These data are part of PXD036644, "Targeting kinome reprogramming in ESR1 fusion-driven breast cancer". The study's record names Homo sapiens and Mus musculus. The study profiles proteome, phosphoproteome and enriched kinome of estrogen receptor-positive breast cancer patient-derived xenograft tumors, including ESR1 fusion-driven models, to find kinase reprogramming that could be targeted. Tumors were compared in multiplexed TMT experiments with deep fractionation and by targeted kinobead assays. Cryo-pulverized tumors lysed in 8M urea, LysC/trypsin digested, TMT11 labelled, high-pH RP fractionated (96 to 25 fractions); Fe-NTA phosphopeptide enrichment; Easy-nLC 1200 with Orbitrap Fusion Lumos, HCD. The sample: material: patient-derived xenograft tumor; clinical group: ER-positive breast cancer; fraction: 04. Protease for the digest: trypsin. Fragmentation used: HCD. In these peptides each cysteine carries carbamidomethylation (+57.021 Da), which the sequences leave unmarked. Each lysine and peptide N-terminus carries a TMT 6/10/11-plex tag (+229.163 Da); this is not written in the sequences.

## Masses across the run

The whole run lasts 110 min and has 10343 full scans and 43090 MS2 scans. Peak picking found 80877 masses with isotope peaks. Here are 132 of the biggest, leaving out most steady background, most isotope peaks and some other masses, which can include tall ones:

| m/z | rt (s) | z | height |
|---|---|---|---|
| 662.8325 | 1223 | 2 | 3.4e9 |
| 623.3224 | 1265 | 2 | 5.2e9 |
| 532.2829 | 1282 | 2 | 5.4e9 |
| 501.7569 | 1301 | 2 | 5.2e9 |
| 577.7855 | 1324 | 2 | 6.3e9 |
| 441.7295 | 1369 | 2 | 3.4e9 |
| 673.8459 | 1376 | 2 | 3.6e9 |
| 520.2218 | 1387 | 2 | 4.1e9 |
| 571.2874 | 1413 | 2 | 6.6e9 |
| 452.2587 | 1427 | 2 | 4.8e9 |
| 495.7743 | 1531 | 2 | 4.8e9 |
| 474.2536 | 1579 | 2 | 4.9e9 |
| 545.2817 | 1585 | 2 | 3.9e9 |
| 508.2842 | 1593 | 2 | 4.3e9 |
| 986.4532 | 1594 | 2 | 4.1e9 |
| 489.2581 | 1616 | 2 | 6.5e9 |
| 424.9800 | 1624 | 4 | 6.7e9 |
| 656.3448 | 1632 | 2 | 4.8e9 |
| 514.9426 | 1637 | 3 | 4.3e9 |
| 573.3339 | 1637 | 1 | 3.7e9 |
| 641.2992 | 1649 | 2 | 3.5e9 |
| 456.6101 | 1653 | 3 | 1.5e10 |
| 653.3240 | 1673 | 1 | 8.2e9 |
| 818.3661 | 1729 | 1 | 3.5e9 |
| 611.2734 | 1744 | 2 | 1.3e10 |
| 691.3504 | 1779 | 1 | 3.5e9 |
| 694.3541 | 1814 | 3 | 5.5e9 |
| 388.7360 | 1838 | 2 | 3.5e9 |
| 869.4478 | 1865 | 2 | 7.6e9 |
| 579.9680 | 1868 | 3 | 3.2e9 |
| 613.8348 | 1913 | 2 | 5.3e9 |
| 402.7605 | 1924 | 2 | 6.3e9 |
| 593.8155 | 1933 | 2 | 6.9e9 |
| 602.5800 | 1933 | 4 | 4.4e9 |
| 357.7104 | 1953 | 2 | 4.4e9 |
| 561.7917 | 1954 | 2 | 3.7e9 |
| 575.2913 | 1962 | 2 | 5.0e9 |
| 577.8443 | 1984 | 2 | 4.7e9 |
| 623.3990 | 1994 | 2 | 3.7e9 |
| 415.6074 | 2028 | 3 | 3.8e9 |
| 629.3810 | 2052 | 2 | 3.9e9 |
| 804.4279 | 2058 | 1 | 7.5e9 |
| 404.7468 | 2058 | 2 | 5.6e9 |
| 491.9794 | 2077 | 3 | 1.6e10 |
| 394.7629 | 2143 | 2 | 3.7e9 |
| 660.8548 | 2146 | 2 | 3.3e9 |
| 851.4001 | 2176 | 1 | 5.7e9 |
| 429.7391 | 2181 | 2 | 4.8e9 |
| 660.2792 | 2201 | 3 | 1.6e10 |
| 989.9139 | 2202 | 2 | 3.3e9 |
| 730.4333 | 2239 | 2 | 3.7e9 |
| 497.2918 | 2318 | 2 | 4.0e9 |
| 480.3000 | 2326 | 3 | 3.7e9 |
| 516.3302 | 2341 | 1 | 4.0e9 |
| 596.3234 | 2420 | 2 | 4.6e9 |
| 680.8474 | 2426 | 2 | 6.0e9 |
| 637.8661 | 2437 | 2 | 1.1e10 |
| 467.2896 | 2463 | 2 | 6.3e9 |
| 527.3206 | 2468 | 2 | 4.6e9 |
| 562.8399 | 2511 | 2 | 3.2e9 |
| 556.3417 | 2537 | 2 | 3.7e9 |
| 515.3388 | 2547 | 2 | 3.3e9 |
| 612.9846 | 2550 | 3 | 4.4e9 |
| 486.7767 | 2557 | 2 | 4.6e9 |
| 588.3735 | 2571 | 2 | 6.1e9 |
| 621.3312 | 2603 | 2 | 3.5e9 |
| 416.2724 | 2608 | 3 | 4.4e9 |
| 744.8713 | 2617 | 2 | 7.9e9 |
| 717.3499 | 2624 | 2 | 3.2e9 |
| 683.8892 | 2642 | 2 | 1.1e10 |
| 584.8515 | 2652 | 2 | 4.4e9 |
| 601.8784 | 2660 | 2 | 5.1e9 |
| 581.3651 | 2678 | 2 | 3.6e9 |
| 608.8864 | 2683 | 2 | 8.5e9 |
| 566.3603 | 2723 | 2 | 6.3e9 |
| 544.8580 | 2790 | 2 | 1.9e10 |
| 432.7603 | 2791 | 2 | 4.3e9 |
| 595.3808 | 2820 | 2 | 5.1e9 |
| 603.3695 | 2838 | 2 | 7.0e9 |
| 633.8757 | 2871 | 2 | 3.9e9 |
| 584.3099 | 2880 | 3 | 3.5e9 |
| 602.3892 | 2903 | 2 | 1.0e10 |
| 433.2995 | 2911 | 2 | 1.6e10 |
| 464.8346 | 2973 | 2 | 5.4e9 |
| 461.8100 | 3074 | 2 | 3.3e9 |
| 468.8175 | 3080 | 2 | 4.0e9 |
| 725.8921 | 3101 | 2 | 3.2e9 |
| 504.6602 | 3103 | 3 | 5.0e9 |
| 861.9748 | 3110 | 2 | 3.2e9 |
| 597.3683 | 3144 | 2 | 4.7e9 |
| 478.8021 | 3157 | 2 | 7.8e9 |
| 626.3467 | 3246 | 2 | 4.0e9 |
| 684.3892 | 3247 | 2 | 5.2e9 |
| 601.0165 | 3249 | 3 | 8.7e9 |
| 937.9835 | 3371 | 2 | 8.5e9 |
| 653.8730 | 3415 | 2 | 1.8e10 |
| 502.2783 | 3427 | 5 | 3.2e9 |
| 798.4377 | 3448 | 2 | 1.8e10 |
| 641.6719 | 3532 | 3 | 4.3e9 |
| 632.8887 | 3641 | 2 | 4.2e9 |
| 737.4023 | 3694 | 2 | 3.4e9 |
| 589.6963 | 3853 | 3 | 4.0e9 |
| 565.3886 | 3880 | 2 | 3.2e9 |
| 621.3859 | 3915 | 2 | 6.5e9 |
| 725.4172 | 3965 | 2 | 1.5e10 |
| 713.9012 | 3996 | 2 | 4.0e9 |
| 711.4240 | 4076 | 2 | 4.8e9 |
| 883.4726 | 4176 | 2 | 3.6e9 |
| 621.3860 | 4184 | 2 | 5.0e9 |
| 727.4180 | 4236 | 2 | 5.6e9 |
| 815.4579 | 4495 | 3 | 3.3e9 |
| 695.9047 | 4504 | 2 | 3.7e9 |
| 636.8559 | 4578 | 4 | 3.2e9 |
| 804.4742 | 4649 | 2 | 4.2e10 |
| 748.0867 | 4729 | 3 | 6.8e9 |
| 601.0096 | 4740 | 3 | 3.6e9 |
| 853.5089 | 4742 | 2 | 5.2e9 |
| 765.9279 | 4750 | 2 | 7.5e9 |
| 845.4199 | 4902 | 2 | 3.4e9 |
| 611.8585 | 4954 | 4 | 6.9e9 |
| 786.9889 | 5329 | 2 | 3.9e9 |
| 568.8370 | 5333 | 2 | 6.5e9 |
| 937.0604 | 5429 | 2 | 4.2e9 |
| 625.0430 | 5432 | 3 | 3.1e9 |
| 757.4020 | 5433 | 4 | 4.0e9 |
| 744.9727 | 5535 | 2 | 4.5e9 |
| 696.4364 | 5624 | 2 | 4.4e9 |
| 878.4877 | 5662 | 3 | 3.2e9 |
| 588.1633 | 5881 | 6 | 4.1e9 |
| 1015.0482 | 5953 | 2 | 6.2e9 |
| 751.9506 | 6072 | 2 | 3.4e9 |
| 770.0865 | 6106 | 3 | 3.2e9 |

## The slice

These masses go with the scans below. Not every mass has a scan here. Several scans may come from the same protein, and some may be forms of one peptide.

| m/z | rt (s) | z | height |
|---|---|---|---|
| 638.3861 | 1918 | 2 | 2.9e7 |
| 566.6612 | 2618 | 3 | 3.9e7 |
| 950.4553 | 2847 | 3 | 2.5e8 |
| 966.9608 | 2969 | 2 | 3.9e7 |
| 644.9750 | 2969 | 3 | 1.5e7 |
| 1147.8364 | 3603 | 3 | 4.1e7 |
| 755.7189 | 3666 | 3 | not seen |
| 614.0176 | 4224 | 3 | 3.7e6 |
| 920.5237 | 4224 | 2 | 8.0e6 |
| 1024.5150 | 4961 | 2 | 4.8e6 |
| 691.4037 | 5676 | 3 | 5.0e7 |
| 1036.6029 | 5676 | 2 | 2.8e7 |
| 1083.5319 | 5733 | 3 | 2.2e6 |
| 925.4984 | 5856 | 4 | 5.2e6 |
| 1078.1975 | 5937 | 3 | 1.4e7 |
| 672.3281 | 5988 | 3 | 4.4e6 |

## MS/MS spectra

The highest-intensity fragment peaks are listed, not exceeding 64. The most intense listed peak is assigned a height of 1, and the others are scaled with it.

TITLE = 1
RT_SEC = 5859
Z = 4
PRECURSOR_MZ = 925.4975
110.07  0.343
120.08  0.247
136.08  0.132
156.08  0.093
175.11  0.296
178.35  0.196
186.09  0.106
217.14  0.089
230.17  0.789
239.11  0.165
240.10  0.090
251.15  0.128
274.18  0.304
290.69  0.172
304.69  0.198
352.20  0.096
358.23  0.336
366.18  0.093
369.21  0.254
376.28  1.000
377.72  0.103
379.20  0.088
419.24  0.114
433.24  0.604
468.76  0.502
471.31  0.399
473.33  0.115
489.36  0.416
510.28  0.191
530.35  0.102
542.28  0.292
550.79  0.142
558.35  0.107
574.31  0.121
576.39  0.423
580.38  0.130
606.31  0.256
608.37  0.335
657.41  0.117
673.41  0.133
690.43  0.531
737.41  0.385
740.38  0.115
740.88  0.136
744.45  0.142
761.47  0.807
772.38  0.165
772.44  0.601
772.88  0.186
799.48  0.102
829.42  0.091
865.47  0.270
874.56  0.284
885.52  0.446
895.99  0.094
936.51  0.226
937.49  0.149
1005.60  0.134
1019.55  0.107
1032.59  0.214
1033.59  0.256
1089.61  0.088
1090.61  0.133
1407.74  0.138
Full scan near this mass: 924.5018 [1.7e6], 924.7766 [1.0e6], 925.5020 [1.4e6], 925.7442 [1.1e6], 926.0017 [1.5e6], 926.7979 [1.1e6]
Proposed peptide: QLHEQAM(ox)QFGQLLTHLDTTQQMIANSLK
Confidence: strong, 90%
Source protein: Dynactin subunit 2 (DCTN2, Q13561, Homo sapiens)
Fragment matches: immonium H 110.07, immonium F 120.08, int(GQ) 186.09, tag ion 230.17, int(TH) 239.11, int(LH) 251.15, b3++ 304.69, int(LTH) 352.20, b1 358.23, int(HLD) 366.18, b4++ 369.21, y1 376.28, b5++ 433.24, b6++ 468.76, b2 471.31, y2 489.36, b7++ 542.28, y3 576.39, a3 580.38, b8++ 606.31, b3 608.37, y4-NH3 673.41, y4 690.43, b4 737.41, y5-NH3 744.45, y5 761.47, b11++ 772.38, b11++ isotope 772.88, b5 865.47, y6 874.56, b6 936.51, y7 1005.60, b7-CH4SO 1019.55

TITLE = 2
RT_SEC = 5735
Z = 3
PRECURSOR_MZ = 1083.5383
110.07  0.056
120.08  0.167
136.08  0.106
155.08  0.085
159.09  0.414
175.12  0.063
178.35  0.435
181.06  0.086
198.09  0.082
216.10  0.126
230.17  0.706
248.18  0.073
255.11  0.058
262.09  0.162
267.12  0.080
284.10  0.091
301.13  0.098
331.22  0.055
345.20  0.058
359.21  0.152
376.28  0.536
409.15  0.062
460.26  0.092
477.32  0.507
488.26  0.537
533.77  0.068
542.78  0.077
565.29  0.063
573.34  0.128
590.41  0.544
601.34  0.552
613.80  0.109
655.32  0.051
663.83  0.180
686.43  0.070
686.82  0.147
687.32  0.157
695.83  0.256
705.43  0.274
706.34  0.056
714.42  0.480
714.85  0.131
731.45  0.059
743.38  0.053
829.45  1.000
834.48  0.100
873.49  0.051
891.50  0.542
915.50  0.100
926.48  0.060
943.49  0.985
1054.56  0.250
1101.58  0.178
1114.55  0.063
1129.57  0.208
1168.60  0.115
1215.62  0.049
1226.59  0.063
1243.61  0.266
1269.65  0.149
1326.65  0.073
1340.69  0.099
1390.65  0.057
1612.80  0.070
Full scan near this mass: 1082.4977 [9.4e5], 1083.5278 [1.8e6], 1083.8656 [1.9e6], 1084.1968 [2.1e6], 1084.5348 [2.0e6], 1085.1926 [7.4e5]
Proposed peptide: EEILDNWNM(ox)FVGSQATNYGEDLTK
Confidence: strong, 90%
Source protein: Reticulocalbin-1 (Rcn1, Q05186, Mus musculus)
Fragment matches: immonium F 120.08, immonium Y 136.08, immonium W 159.09, int(SQ-H2O) 198.09, int(SQ) 216.10, tag ion 230.17, int(NM(ox)) 262.09, int(NW) 301.13, a1 331.22, b1 359.21, y1 376.28, int(NM(ox)F) 409.15, a2 460.26, y2 477.32, b2 488.26, a3 573.34, y3 590.41, b3 601.34, a4 686.43, y4 705.43, b4 714.42, b5 829.45, y5 834.48, y6-H2O 873.49, y6 891.50, a6 915.50, b6 943.49, y7 1054.56, a7 1101.58, b7 1129.57, y8 1168.60, a8 1215.62, b8-NH3 1226.59, b8 1243.61, y9 1269.65, b9-CH4SO 1326.65, y10 1340.69, b9 1390.65, y13 1612.80

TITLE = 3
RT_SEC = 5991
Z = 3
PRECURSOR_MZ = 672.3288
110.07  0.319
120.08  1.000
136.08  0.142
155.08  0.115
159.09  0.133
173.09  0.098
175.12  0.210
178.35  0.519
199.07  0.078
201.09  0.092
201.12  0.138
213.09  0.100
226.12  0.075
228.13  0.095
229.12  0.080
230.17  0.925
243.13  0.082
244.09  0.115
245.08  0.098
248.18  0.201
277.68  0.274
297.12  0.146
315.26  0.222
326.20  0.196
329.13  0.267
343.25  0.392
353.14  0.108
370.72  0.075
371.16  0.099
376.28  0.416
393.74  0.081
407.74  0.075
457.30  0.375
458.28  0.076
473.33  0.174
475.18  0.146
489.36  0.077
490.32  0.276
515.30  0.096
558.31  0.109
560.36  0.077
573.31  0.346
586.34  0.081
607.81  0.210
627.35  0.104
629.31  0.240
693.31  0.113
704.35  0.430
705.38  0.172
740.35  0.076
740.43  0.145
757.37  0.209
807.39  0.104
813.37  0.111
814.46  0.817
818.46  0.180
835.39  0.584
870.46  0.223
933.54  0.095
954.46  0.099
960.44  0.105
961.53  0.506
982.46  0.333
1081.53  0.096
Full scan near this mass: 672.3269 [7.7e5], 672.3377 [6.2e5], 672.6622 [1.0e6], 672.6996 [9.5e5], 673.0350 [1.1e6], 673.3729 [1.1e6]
Proposed peptide: IDDMMFVLQGQWM(ox)R
Confidence: very strong, 99%
Source protein: Cytochrome b-c1 complex subunit 1, mitochondrial (UQCRC1, P31930, Homo sapiens)
Fragment matches: immonium F 120.08, immonium W 159.09, y1 175.12, tag ion 230.17, a1 315.26, b1 343.25, b2 458.28, b3 573.31, y5-CH4SO 629.31, y5 693.31, b4 704.35, y6-CH4SO 757.37, a5 807.39, b5 835.39, y7-CH4SO 870.46, a6 954.46, b6 982.46, b7 1081.53

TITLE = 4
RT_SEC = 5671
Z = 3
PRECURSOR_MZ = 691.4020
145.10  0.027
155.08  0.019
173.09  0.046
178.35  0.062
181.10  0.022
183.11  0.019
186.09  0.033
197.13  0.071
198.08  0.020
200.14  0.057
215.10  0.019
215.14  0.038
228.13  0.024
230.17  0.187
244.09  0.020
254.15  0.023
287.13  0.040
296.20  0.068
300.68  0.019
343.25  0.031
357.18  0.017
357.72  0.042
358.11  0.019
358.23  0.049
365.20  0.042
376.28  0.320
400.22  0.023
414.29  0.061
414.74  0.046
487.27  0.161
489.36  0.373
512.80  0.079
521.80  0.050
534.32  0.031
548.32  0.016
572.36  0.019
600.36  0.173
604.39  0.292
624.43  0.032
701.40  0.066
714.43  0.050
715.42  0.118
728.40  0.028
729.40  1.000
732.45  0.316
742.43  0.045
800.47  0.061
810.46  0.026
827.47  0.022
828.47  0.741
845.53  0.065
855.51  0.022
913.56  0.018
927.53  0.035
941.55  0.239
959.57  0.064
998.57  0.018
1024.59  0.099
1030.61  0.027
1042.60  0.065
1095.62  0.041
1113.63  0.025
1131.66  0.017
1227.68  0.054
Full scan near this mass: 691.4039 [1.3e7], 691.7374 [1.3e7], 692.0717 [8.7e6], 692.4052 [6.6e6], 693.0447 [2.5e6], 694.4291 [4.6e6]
Proposed peptide: QELEVLTANIQDLK
Confidence: very strong, 99%
Source protein: Kinetochore protein Spc25 (SPC25, Q9HBM1, Homo sapiens)
Fragment matches: int(TA-CO) 145.10, int(TA-H2O) 155.08, int(TA) 173.09, int(AN) 186.09, int(LT-H2O) 197.13, int(NI-CO) 200.14, int(LT) 215.14, int(NI) 228.13, tag ion 230.17, int(QD) 244.09, int(TAN) 287.13, int(IQD) 357.18, y4-H2O++ 357.72, b1 358.23, y1 376.28, int(LTAN) 400.22, b2 487.27, y2 489.36, a3 572.36, b3 600.36, y3 604.39, a4 701.40, y4-H2O 714.43, y4-NH3 715.42, b4 729.40, y4 732.45, a5 800.47, b5-H2O 810.46, b5 828.47, y5 845.53, a6 913.56, b6 941.55, y6 959.57, b7-H2O 1024.59, y7 1030.61, b7 1042.60, b8-H2O 1095.62, b8 1113.63, y8 1131.66, b9 1227.68

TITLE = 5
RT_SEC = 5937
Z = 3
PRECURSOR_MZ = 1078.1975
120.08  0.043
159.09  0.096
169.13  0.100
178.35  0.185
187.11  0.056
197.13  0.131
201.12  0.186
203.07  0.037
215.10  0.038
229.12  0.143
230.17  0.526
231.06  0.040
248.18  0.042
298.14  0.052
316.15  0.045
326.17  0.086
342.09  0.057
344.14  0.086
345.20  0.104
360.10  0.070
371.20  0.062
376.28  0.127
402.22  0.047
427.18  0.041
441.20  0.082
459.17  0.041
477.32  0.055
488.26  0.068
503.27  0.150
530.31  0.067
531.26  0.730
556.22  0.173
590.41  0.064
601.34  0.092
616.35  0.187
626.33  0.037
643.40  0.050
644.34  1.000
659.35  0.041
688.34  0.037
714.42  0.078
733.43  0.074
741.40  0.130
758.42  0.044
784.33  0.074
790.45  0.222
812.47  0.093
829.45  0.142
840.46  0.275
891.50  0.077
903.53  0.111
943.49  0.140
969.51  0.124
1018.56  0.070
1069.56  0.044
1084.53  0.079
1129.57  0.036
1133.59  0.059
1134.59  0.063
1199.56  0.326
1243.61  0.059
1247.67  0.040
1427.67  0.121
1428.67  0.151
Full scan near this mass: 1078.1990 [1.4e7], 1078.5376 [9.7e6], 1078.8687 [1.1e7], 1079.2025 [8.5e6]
Relative to scan 2, this peptide measures about 16.02 Da lighter. The peaks in common include scan 2's b5, b6, b7, b8, y1, y2, y3 and y6.
Proposed peptide: EEILDNWNMFVGSQATNYGEDLTK
Confidence: strong, 90%
Source protein: Reticulocalbin-1 (Rcn1, Q05186, Mus musculus)
Fragment matches: immonium F 120.08, immonium W 159.09, tag ion 230.17, y1 376.28, y2 477.32, b2 488.26, y3 590.41, b3 601.34, b4 714.42, b5 829.45, y6 891.50, b6 943.49, b7 1129.57, b8 1243.61

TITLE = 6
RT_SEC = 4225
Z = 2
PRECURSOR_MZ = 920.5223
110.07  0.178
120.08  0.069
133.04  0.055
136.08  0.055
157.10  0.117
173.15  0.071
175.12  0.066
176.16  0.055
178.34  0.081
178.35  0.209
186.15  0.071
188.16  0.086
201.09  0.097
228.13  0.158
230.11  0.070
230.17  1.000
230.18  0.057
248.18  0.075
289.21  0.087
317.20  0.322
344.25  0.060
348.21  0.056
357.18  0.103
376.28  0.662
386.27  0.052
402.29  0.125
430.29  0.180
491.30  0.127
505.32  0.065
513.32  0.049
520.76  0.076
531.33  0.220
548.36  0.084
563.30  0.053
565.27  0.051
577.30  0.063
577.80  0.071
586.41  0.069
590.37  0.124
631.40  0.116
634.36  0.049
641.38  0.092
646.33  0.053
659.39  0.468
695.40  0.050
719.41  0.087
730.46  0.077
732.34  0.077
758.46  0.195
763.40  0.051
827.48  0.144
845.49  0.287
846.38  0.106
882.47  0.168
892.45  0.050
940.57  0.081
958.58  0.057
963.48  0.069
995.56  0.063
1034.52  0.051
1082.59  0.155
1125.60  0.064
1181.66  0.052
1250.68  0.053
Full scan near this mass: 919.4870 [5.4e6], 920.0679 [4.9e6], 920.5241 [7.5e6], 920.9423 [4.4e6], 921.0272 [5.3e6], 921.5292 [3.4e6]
Proposed peptide: SITQVSIYEVDK
Confidence: very strong, 99%
Source protein: Actin-related protein 2/3 complex subunit 1A (ARPC1A, Q92747, Homo sapiens)
Fragment matches: immonium Y 136.08, int(QV) 228.13, int(TQ) 230.11, tag ion 230.17, a1 289.21, b1 317.20, y1 376.28, a2 402.29, b2 430.29, y2 491.30, b3-H2O 513.32, b3 531.33, y3 590.37, a4 631.40, b4-H2O 641.38, b4 659.39, y4 719.41, a5 730.46, b5 758.46, b6-H2O 827.48, b6 845.49, y5 882.47, b7-H2O 940.57, b7 958.58, y6 995.56, y7 1082.59, y8 1181.66, b9 1250.68

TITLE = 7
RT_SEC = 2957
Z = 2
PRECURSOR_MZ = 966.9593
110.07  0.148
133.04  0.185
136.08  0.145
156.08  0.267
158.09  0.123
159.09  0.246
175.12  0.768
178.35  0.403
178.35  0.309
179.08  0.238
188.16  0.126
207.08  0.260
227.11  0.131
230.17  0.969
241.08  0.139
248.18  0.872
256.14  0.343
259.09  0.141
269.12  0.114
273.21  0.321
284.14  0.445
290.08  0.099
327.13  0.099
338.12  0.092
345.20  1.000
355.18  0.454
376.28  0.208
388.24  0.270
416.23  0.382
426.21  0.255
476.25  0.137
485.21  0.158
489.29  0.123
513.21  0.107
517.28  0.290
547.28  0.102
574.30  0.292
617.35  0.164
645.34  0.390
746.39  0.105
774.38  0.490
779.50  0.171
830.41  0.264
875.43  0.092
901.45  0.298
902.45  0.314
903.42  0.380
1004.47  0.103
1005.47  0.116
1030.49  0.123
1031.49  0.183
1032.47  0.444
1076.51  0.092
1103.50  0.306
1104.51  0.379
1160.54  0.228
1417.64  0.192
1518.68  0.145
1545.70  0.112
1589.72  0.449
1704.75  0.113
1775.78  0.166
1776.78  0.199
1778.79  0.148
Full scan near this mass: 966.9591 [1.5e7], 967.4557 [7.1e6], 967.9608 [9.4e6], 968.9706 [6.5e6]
Proposed peptide: DATGAEEEAPWAATER
Confidence: very strong, 99%
Source protein: Malonyl-CoA-acyl carrier protein transacylase, mitochondrial (MCAT, Q8IVS2, Homo sapiens)
Fragment matches: y1-NH3 158.09, immonium W 159.09, y1 175.12, tag ion 230.17, b1 345.20, int(APW) 355.18, a2 388.24, b2 416.23, int(APWA) 426.21, y4 476.25, a3 489.29, b3 517.28, y5 547.28, b4 574.30, a5 617.35, b5 645.34, a6 746.39, b6 774.38, y7 830.41, a7 875.43, y8 901.45, y8 isotope 902.45, b7 903.42, a8 1004.47, a8 isotope 1005.47, y9 1030.49, b8 1032.47, b9 1103.50, b9 isotope 1104.51

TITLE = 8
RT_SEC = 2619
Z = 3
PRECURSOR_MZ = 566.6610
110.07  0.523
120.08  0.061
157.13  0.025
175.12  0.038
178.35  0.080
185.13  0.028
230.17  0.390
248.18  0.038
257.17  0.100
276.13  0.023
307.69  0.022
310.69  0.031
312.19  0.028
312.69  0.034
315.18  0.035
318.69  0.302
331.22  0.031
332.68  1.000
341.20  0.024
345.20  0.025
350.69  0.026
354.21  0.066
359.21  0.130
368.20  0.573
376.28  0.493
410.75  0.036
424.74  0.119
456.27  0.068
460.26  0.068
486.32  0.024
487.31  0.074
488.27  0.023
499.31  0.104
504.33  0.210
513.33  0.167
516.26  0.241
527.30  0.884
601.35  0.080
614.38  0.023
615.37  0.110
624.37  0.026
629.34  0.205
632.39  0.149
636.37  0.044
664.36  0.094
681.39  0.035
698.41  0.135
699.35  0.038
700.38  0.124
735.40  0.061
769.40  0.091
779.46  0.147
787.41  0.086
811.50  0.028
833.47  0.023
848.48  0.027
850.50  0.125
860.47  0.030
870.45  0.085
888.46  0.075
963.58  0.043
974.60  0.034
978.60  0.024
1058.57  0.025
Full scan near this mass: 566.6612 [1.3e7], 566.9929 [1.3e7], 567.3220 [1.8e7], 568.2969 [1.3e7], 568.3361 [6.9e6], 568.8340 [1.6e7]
Proposed peptide: EPAHALAFQQK
Confidence: very strong, 99%
Source protein: RNA-binding protein 33 (RBM33, Q96EV2, Homo sapiens)
Fragment matches: immonium H 110.07, immonium F 120.08, int(AL-CO) 157.13, int(AL) 185.13, tag ion 230.17, int(FQ) 276.13, a1 331.22, b4++ 332.68, b1 359.21, b5++ 368.20, y1 376.28, b6++ 424.74, b2 456.27, b7++ 460.26, y2-H2O 486.32, y2-NH3 487.31, a3 499.31, y2 504.33, b3 527.30, y3-H2O 614.38, y3-NH3 615.37, y3 632.39, a4 636.37, b4 664.36, b5 735.40, y4 779.46, y5-NH3 833.47, b6 848.48, y5 850.50, y6 963.58

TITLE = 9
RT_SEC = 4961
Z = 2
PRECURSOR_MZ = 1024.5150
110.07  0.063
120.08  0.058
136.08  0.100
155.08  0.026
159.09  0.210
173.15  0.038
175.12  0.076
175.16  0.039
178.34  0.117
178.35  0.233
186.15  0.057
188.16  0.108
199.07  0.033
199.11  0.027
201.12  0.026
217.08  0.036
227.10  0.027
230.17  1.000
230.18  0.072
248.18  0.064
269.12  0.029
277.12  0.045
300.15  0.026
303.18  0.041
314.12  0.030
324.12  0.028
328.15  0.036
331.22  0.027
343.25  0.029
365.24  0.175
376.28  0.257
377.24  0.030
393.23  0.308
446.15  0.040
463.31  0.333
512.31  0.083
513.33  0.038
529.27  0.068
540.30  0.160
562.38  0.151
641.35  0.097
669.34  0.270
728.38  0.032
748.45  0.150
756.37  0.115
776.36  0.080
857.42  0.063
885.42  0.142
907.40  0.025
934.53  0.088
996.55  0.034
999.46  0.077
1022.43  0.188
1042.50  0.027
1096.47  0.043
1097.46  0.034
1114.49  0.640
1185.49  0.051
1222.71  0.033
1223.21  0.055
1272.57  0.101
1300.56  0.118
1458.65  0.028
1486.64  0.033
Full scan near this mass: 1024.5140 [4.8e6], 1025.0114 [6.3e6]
Proposed peptide: YFESENDWWVSK
Confidence: very strong, 99%
Source protein: Actin-related protein 2/3 complex subunit 1A (ARPC1A, Q92747, Homo sapiens)
Fragment matches: immonium F 120.08, immonium Y 136.08, immonium W 159.09, int(ES-H2O) 199.07, int(ES) 217.08, tag ion 230.17, int(FE) 277.12, a1 365.24, y1 376.28, b1 393.23, int(SEND) 446.15, y2 463.31, a2 512.31, b2 540.30, y3 562.38, a3 641.35, b3 669.34, a4 728.38, y4 748.45, b4 756.37, a5 857.42, b5 885.42, y5 934.53, b6 999.46, b7-H2O 1096.47, b7-NH3 1097.46, b7 1114.49, a8 1272.57, b8 1300.56, a9 1458.65, b9 1486.64

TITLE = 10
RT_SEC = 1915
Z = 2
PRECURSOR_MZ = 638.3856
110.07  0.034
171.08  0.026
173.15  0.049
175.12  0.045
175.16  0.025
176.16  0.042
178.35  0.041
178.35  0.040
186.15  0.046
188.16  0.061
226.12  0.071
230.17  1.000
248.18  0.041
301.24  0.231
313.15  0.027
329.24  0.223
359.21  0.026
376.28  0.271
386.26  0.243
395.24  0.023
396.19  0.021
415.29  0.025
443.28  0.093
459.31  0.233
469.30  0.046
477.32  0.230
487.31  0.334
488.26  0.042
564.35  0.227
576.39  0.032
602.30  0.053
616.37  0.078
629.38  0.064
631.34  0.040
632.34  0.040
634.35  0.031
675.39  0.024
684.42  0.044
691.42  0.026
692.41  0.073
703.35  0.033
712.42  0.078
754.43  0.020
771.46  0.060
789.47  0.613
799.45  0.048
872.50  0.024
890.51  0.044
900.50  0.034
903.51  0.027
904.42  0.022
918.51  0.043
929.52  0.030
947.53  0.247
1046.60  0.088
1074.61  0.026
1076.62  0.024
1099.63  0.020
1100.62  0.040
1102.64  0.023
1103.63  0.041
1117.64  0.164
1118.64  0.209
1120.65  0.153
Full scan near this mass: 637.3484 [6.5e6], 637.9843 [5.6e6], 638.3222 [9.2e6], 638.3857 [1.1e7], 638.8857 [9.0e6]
Proposed peptide: VGTPQSTK
Confidence: very strong, 99%
Source protein: Telomeric repeat-binding factor 1 (TERF1, P54274, Homo sapiens)
Fragment matches: int(PQ) 226.12, tag ion 230.17, a1 301.24, int(PQS) 313.15, b1 329.24, y1 376.28, b2 386.26, y5++ 395.24, a3 459.31, b3-H2O 469.30, y2 477.32, b3 487.31, y3 564.35, precursor-H2O++ 629.38, y4-NH3 675.39, a5 684.42, y4 692.41, b5 712.42, y5-H2O 771.46, y5 789.47, b6 799.45, y6-H2O 872.50, y6 890.51, b7 900.50, y7-H2O 929.52, y7 947.53

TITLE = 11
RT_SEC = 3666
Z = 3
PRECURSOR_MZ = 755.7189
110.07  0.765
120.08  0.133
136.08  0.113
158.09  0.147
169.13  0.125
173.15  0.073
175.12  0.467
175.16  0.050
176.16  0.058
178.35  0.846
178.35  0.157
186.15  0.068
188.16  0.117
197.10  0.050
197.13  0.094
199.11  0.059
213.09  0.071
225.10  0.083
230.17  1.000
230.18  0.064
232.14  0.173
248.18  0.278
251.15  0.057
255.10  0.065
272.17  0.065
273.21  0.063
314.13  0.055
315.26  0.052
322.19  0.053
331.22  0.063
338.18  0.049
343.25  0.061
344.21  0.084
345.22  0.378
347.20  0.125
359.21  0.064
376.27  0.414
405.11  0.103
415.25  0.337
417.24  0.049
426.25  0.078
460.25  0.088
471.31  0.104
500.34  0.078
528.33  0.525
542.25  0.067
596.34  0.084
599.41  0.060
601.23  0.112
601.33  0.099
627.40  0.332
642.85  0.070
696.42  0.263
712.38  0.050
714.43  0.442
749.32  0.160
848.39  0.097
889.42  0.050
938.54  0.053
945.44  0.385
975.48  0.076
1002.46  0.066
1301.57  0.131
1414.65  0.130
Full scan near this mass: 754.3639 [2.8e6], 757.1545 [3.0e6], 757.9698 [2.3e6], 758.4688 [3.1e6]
Proposed peptide: NALVSHLD(-h2o)GTTPVCEDIGR
Confidence: weak, 55%
Other contenders: NALVSHLDGT(-h2o)TPVCEDIGR (very weak, 15%); NALVSHLDGTT(-h2o)PVCEDIGR (very weak, 15%)
The peaks do not settle the modification site.
Source protein: Cytochrome b-c1 complex subunit 1, mitochondrial (UQCRC1, P31930, Homo sapiens)
Fragment matches (top candidate): immonium H 110.07, y1-NH3 158.09, int(PV-CO) 169.13, y1 175.12, int(SH-CO) 197.10, int(PV) 197.13, int(TP) 199.11, int(SH) 225.10, tag ion 230.17, y2 232.14, int(HL) 251.15, int(SHL) 338.18, b1 344.21, y3 345.22, int(CED) 405.11, b2 415.25, b6-H2O++ 417.24, b6++ 426.25, y4 460.25, a3 500.34, b3 528.33, a4 599.41, int(PVCED) 601.23, b10-H2O++ 601.33, b4 627.40, b5-H2O 696.42, b5 714.43, y6 749.32, y7 848.39, y8 945.44, y12 1301.57, y13 1414.65

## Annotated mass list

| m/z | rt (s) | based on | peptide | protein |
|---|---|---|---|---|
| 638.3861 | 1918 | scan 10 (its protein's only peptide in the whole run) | VGTPQSTK | TERF1 (rests on one peptide) |
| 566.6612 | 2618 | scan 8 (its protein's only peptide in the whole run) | EPAHALAFQQK | RBM33 (rests on one peptide) |
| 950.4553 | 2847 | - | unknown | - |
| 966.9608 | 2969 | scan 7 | DATGAEEEAPWAATER | MCAT |
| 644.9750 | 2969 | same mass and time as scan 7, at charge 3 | DATGAEEEAPWAATER | MCAT |
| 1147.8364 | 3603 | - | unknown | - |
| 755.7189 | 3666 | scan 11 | NALVSHLD(-h2o)GTTPVCEDIGR (site uncertain) | UQCRC1 |
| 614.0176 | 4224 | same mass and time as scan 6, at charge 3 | SITQVSIYEVDK | ARPC1A |
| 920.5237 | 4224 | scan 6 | SITQVSIYEVDK | ARPC1A |
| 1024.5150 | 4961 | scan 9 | YFESENDWWVSK | ARPC1A |
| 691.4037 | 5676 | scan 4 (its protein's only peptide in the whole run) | QELEVLTANIQDLK | SPC25 (rests on one peptide) |
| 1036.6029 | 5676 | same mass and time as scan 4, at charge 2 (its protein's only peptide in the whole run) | QELEVLTANIQDLK | SPC25 (rests on one peptide) |
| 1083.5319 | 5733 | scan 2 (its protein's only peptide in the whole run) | EEILDNWNM(ox)FVGSQATNYGEDLTK | Rcn1 (rests on one peptide) |
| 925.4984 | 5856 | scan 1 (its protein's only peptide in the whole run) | QLHEQAM(ox)QFGQLLTHLDTTQQMIANSLK | DCTN2 (rests on one peptide) |
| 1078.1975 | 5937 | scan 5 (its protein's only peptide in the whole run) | EEILDNWNMFVGSQATNYGEDLTK | Rcn1 (rests on one peptide) |
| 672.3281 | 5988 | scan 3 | IDDMMFVLQGQWM(ox)R | UQCRC1 |

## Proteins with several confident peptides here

- Scans 3 and 11: 2 peptides of Cytochrome b-c1 complex subunit 1, mitochondrial (UQCRC1, P31930, Homo sapiens). These scans cover residues 365-378 and 397-415 of its 480 residues.
- Scans 6 and 9: 2 peptides of Actin-related protein 2/3 complex subunit 1A (ARPC1A, Q92747, Homo sapiens). These scans cover residues 124-135 and 326-337 of its 370 residues.